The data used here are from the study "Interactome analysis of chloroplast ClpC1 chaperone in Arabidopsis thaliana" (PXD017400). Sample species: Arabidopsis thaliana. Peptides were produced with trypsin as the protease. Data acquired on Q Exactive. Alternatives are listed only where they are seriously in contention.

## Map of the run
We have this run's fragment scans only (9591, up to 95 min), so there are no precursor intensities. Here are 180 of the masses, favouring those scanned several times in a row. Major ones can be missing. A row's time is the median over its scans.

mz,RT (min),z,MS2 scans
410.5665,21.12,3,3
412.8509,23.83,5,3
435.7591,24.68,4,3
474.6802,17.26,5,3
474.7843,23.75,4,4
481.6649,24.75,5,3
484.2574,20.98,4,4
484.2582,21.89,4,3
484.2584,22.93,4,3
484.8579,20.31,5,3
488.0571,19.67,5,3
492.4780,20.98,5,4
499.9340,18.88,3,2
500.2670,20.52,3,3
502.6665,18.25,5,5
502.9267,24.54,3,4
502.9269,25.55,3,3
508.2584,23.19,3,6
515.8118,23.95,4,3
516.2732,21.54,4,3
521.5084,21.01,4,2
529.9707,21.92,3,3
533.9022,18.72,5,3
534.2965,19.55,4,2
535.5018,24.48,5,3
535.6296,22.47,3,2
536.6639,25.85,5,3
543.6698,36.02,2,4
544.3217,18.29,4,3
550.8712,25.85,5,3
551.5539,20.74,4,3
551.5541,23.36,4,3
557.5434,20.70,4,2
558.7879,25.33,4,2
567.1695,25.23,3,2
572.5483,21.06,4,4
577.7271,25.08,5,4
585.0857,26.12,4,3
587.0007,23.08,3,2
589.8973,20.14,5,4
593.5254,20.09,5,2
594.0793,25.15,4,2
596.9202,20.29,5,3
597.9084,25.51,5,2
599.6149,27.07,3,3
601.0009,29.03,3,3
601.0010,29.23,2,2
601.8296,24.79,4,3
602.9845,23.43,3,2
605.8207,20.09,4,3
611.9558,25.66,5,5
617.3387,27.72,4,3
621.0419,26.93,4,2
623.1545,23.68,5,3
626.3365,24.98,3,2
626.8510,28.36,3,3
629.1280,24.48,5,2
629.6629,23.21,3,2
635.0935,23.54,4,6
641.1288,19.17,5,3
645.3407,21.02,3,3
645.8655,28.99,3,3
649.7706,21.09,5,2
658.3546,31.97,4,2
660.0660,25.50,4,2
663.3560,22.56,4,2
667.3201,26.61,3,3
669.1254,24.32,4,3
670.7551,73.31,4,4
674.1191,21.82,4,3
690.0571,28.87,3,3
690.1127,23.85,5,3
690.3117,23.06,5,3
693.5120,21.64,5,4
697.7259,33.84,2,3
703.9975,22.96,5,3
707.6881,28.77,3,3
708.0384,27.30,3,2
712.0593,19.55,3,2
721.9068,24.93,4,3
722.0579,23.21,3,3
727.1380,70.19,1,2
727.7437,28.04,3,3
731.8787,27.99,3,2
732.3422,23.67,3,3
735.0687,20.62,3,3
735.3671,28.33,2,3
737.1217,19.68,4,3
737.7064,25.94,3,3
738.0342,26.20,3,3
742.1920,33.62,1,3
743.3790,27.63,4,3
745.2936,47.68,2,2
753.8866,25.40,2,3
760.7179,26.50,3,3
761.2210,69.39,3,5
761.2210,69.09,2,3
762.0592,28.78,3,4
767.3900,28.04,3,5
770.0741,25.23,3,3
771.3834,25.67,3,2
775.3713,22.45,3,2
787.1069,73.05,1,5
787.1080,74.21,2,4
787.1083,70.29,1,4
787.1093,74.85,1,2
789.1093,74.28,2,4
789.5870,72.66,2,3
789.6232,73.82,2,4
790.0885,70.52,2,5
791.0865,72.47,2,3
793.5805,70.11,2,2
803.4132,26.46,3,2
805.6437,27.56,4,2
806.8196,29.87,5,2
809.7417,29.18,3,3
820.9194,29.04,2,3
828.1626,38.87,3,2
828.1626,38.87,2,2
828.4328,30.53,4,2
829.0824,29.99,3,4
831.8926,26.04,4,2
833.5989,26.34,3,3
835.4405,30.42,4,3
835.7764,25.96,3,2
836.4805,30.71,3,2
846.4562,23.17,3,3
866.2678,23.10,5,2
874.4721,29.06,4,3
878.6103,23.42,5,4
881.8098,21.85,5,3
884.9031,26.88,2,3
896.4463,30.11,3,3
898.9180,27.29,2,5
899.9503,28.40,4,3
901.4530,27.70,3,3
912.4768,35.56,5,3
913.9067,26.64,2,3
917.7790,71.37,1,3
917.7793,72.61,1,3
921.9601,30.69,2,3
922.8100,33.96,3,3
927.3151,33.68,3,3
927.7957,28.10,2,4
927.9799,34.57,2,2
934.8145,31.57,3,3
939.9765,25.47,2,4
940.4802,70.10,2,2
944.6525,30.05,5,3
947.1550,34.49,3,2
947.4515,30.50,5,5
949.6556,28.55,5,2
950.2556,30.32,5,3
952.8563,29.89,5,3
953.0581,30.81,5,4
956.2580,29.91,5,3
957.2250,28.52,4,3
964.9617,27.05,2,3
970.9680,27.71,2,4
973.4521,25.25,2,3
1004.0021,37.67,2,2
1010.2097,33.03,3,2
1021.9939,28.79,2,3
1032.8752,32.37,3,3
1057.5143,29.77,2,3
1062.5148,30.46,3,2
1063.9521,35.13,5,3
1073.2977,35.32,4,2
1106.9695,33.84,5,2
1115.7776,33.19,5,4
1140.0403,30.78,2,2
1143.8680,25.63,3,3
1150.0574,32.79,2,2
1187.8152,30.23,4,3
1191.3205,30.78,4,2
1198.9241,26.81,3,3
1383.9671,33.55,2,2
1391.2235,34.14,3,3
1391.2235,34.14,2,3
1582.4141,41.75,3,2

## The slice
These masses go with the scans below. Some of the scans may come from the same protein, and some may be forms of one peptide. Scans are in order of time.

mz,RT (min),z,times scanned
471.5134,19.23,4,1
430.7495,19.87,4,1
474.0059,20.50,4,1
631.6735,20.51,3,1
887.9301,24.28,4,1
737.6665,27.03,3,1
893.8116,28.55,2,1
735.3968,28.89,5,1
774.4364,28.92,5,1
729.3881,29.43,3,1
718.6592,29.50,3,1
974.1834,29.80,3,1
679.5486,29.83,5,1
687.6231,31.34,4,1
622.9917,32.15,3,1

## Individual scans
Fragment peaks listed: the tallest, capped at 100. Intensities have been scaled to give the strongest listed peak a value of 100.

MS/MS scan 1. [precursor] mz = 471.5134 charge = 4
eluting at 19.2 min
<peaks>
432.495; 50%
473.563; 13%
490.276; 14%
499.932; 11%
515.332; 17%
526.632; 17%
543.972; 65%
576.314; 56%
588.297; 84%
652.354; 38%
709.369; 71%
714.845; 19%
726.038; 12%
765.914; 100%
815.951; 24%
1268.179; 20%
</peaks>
Sequences that fit:
  GVPVLNKSNMRGDQLVR	probable
Protein: Chaperone protein dnaJ A6, chloroplastic (DJA6, Q9SJZ7)
Peak labels: 515.33 = y4, 543.97 = y14(3+), 576.31 = y15(3+), 588.30 = y10(2+), 652.35 = y11(2+), 709.37 = y12(2+), 765.91 = y13(2+)

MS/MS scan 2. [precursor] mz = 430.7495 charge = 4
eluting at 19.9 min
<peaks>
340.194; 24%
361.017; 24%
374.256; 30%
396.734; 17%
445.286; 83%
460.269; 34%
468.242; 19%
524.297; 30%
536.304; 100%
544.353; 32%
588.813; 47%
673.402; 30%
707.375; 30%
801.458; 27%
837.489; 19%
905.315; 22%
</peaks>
Sequences that fit:
  LGWRHGLVQEVAKAR	confident
Protein: Delta-aminolevulinic acid dehydratase 1, chloroplastic (HEMB1, Q9SFH9)
Peak labels: 374.26 = y3, 445.29 = y4, 460.27 = b8(2+), 524.30 = b9(2+), 536.30 = y14(3+), 544.35 = y5, 588.81 = b10(2+), 673.40 = y6, 707.38 = b6, 801.46 = y7

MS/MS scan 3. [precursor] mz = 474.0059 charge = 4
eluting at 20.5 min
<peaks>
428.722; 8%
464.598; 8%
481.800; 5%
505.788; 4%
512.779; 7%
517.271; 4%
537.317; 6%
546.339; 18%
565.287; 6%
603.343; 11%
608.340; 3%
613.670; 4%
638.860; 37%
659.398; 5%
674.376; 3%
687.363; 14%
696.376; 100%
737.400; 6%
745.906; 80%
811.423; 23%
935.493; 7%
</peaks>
Sequences that fit:
  SALMVDADQVEKFRKR	probable
Protein: Large ribosomal subunit protein bL31c (RPL31, Q9FWS4)
Peak labels: 481.80 = y7(2+), 537.32 = y8-NH3(2+), 603.34 = y9(2+), 638.86 = y10(2+), 687.36 = y11-H2O(2+), 696.38 = y11(2+), 737.40 = y12-NH3(2+), 745.91 = y12(2+), 811.42 = y13(2+)

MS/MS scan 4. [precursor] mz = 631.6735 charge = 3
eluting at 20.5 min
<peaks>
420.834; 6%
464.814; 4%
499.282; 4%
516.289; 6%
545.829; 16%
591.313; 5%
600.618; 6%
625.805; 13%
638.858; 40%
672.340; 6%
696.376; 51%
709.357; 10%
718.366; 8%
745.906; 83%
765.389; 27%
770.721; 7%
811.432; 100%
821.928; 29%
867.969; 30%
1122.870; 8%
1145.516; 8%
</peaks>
Same neutral mass as scan 3, in a different charge state and at about the same time. Shared peaks include scan 3's y10(2+), y11(2+), y12(2+) and y13(2+).
Sequences that fit:
  SALMVDADQVEKFRKR	probable
Protein: Large ribosomal subunit protein bL31c (RPL31, Q9FWS4)
Peak labels: 545.83 = y8(2+), 638.86 = y10(2+), 696.38 = y11(2+), 745.91 = y12(2+), 811.43 = y13(2+), 867.97 = y14(2+)

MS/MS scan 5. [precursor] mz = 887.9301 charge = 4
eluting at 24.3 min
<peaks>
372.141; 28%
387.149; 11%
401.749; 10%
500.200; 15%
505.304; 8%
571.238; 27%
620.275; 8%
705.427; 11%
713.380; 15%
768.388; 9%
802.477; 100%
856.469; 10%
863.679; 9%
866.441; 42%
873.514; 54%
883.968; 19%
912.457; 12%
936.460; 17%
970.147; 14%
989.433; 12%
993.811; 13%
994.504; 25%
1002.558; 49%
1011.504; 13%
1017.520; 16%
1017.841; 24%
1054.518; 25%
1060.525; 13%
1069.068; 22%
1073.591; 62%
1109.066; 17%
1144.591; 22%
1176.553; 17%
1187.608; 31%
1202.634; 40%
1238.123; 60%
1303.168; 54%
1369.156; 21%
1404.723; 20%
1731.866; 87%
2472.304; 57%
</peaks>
Sequences that fit:
  [+42.0106]-AEEQAATAMETSAVEKQPETTTEAEAPSLTTKR	confident
Protein: AT3G11930 protein (At3g11930, B9DG73)
Peak labels: 372.14 = b3, 387.15 = int EEQ, 401.75 = y7(2+), 500.20 = b4, 505.30 = y4, 571.24 = b5, 705.43 = y6, 802.48 = y7, 866.44 = y16(2+), 873.51 = y8, 912.46 = y25(3+), 994.50 = y18(2+), 1002.56 = y9, 1073.59 = y10, 1187.61 = y22(2+), 1202.63 = y11, 1238.12 = y23(2+), 1404.72 = y13, 1731.87 = y16

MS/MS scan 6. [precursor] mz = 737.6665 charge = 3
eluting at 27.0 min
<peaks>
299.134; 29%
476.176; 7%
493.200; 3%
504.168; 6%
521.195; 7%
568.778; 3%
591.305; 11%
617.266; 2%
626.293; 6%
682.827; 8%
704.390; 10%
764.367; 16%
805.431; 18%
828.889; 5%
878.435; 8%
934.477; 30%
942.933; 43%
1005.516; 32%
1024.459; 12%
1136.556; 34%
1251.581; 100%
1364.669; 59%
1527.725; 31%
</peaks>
Sequences that fit:
  YYGGNEYIDMAETLC[+57.0215]QKR	confident
Protein: Serine hydroxymethyltransferase 1, mitochondrial (SHM1, Q9SZJ5) (or a close relative)
Peak labels: 299.13 = a2, 568.78 = y9(2+), 591.31 = y4, 626.29 = y10(2+), 682.83 = y11(2+), 704.39 = y5, 764.37 = y12(2+), 805.43 = y6, 828.89 = y13(2+), 934.48 = y7, 942.93 = y16(2+), 1005.52 = y8, 1024.46 = y17(2+), 1136.56 = y9, 1251.58 = y10, 1364.67 = y11, 1527.73 = y12

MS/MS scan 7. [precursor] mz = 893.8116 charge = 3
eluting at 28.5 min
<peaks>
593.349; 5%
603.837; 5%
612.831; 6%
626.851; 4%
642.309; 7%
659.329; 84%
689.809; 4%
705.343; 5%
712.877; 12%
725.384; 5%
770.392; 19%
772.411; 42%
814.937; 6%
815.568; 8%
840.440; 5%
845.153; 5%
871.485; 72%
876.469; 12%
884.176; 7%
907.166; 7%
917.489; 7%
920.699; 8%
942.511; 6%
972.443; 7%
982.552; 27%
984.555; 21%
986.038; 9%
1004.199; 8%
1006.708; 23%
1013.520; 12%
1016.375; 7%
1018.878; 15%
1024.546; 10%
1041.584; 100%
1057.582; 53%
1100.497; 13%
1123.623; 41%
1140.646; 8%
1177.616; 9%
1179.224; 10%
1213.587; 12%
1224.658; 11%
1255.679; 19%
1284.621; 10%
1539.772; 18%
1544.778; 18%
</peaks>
Sequences that fit:
  ALAALQGRDQVTAEDVGIVIPNC[+57.0215]LR	probable
Protein: Magnesium-chelatase subunit ChlI-2, chloroplastic (CHLI2, Q5XF33)
Peak labels: 603.84 = b12-H2O(2+), 612.83 = b12(2+), 642.31 = y5-NH3, 659.33 = y5, 712.88 = b14(2+), 770.39 = b15(2+), 772.41 = y6, 871.49 = y7, 984.56 = y8, 1024.55 = b10, 1041.58 = y9, 1123.62 = b11, 1140.65 = y10, 1224.66 = b12, 1255.68 = y11, 1539.77 = b15

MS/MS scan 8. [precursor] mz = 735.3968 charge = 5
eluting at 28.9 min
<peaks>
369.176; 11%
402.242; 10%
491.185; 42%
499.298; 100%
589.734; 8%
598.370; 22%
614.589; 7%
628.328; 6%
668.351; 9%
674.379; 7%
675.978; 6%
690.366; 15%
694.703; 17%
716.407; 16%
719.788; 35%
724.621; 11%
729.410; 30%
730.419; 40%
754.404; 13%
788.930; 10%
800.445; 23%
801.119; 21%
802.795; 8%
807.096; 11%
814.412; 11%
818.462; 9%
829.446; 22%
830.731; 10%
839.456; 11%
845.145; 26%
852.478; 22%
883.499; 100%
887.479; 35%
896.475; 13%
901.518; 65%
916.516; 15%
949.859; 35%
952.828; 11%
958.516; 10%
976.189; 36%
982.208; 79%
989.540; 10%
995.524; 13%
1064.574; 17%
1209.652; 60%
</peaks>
Sequences that fit:
  GIDGSRVEKVLEAVHIASNKNTVPGDVSAMVPGGIR	probable
Protein: Serine hydroxymethyltransferase 1, mitochondrial (SHM1, Q9SZJ5)
Peak labels: 369.18 = int VPGD, 402.24 = y4, 499.30 = y5, 598.37 = y6, 628.33 = y13(2+), 729.41 = y7, 800.45 = y8, 814.41 = b8, 852.48 = b16(2+), 887.48 = y9, 896.48 = b26(3+), 958.52 = b28(3+), 1209.65 = b23(2+)

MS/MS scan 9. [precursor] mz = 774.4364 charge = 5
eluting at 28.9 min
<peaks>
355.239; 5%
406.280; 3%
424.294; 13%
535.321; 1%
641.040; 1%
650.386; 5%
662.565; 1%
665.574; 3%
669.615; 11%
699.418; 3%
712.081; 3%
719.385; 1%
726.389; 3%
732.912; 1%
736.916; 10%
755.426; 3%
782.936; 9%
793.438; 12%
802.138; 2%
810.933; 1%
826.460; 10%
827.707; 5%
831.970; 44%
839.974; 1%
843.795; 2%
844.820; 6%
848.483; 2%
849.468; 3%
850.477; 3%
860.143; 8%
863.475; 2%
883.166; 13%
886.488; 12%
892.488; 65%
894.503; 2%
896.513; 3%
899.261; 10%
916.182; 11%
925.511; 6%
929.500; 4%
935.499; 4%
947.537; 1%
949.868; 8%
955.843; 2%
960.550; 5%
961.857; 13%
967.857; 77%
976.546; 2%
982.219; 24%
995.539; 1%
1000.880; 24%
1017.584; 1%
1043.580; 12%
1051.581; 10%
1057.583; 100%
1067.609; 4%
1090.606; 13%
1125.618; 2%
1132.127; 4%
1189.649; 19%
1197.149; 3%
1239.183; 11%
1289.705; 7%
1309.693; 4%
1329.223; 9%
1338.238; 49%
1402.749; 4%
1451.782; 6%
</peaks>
Sequences that fit: unknown

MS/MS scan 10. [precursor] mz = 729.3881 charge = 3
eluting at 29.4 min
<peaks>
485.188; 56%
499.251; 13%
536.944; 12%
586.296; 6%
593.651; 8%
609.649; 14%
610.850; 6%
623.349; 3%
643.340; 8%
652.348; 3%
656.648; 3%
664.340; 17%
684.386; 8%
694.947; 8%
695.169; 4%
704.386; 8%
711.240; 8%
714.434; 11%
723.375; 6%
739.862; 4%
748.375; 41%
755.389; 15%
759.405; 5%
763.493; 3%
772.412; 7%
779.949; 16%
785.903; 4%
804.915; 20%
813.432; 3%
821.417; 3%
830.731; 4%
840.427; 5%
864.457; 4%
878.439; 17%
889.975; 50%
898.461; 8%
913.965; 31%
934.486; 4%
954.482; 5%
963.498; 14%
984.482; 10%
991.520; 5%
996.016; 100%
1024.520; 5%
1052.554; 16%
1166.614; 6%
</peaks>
Sequences that fit: unidentified

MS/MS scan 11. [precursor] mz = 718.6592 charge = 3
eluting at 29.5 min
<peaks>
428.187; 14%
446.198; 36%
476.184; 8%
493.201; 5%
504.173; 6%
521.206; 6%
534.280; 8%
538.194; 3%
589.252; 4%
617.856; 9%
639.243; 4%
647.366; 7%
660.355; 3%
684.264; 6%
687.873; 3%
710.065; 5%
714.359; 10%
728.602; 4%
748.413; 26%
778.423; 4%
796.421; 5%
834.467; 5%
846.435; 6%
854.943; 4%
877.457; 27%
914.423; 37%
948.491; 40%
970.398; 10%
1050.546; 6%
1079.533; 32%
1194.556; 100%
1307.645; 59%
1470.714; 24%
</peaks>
Against scan 6, the neutral mass is about 57.02 Da lighter. Shifted by that mass: that scan's y4 to 534.28, y5 to 647.37, y6 to 748.41, y7 to 877.46, y8 to 948.49.
Sequences that fit:
  YYGGNEYIDMAETLCQKR	confident
Protein: Serine hydroxymethyltransferase 1, mitochondrial (SHM1, Q9SZJ5) (or a close relative)
Peak labels: 534.28 = y4, 538.19 = b5-NH3, 647.37 = y5, 684.26 = b6, 748.41 = y6, 877.46 = y7, 914.42 = y16(2+), 948.49 = y8, 1079.53 = y9, 1194.56 = y10, 1307.65 = y11, 1470.71 = y12

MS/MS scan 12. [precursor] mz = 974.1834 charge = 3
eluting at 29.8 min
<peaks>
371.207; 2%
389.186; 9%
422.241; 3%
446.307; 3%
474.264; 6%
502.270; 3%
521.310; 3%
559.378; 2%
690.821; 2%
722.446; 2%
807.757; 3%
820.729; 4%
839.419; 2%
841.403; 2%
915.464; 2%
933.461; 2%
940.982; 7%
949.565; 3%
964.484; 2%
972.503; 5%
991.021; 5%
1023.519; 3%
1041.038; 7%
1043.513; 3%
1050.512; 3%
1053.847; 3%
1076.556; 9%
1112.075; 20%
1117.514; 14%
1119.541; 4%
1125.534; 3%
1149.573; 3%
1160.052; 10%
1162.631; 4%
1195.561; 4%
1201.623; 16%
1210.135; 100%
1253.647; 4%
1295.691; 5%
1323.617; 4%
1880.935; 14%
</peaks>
Sequences that fit:
  MSLGLPVAATVNC[+57.0215]ADNTGAKNLYIISVK	probable
Protein: Large ribosomal subunit protein uL14x/uL14z/uL14y (RPL23A, P49690)
Peak labels: 389.19 = b4, 502.27 = b5, 559.38 = y5, 722.45 = y6, 940.98 = y17(2+), 949.57 = y8, 1041.04 = y19(2+), 1043.51 = b21(2+), 1076.56 = y20(2+), 1112.08 = y21(2+), 1201.62 = y23-NH3(2+), 1210.14 = y23(2+), 1880.94 = y17

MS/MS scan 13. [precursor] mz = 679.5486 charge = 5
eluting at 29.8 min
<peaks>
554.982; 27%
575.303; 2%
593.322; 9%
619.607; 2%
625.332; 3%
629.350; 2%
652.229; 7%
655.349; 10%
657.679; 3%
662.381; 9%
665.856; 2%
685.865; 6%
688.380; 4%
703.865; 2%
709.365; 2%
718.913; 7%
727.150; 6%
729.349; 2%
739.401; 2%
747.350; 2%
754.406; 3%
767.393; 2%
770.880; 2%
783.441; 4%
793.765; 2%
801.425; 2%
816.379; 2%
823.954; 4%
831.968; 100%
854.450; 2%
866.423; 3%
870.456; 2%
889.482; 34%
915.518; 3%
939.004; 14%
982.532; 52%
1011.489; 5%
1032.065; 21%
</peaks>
Sequences that fit:
  [+42.0106]-MEPVSSWGNTSLVSVDPEIHDLIEKEKRR	probable
Protein: Serine hydroxymethyltransferase 4 (SHM4, O23254)
Peak labels: 554.98 = y13(3+), 593.32 = y14(3+), 662.38 = y10(2+), 688.38 = y17(3+), 783.44 = y12(2+), 831.97 = y13(2+), 889.48 = y14(2+), 982.53 = y16(2+), 1032.07 = y17(2+)

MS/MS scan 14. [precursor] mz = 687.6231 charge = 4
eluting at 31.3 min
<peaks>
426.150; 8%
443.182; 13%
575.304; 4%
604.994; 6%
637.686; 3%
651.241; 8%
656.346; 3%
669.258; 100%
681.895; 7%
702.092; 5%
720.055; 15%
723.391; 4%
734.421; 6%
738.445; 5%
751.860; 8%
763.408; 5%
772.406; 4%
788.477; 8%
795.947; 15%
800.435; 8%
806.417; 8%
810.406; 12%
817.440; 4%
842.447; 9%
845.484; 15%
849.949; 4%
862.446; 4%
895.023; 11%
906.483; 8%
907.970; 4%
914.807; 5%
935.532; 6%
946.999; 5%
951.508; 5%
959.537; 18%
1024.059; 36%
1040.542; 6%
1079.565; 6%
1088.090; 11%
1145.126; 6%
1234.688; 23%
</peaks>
Sequences that fit:
  TTEQLQEEVVDLKGELFMLRLQK	confident
Protein: Large ribosomal subunit protein uL29c (RPL29, Q9FJP3)
Peak labels: 681.90 = y11(2+), 788.48 = y6, 795.95 = y13(2+), 845.48 = y14(2+), 895.02 = y15(2+), 959.54 = y16(2+), 1024.06 = y17(2+), 1079.57 = y18-NH3(2+), 1088.09 = y18(2+), 1234.69 = y10

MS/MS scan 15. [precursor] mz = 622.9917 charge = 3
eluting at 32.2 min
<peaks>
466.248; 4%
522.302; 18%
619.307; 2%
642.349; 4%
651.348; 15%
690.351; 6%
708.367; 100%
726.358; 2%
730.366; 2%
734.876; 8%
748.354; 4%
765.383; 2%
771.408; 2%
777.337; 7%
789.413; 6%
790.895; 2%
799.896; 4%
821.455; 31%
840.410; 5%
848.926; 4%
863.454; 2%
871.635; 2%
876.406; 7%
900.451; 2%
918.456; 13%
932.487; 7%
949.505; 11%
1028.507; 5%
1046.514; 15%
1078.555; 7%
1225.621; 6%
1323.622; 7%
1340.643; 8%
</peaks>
Sequences that fit:
  GLVEKDFEQIGEFLSR	confident
Protein: Serine hydroxymethyltransferase 4 (SHM4, O23254)
Peak labels: 466.25 = y8-H2O(2+), 522.30 = y4, 642.35 = b6, 651.35 = y5, 690.35 = y6-H2O, 708.37 = y6, 726.36 = y12-NH3(2+), 734.88 = y12(2+), 771.41 = b7-H2O, 789.41 = b7, 790.90 = y13-NH3(2+), 821.46 = y7, 840.41 = y14-NH3(2+), 848.93 = y14(2+), 900.45 = b8-H2O, 918.46 = b8, 932.49 = y8-NH3, 949.51 = y8, 1028.51 = b9-H2O, 1046.51 = b9, 1078.56 = y9, 1225.62 = y10, 1323.62 = y11-NH3, 1340.64 = y11

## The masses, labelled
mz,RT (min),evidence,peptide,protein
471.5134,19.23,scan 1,GVPVLNKSNMRGDQLVR,DJA6
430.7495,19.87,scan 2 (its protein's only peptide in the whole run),LGWRHGLVQEVAKAR,HEMB1 (rests on one peptide)
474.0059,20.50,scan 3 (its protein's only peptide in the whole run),SALMVDADQVEKFRKR,RPL31 (rests on one peptide)
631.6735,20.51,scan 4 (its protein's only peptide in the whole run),SALMVDADQVEKFRKR,RPL31 (rests on one peptide)
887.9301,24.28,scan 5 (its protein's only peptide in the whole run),[+42.0106]-AEEQAATAMETSAVEKQPETTTEAEAPSLTTKR,AT3G11930 protein (B9DG73) (rests on one peptide)
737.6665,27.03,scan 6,YYGGNEYIDMAETLC[+57.0215]QKR,SHM1 (or a close relative)
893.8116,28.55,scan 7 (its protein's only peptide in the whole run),ALAALQGRDQVTAEDVGIVIPNC[+57.0215]LR,CHLI2 (rests on one peptide)
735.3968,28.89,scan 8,GIDGSRVEKVLEAVHIASNKNTVPGDVSAMVPGGIR,SHM1
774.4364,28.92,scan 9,no label,-
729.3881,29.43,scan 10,no label,-
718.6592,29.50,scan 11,YYGGNEYIDMAETLCQKR,SHM1 (or a close relative)
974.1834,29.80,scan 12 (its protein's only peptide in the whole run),MSLGLPVAATVNC[+57.0215]ADNTGAKNLYIISVK,RPL23A (rests on one peptide)
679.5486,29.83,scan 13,[+42.0106]-MEPVSSWGNTSLVSVDPEIHDLIEKEKRR,SHM4
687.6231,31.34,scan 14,TTEQLQEEVVDLKGELFMLRLQK,RPL29
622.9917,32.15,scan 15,GLVEKDFEQIGEFLSR,SHM4

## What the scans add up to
- Scans 6, 8 and 11: 2 peptides of Serine hydroxymethyltransferase 1, mitochondrial (SHM1, Q9SZJ5). These scans cover residues 111-128 and 395-430 of its 517 residues. 1 of the peptides could also come from a close relative.
- Scans 13 and 15: 2 peptides of Serine hydroxymethyltransferase 4 (SHM4, O23254). These scans cover residues 1-29 and 399-414 of its 471 residues.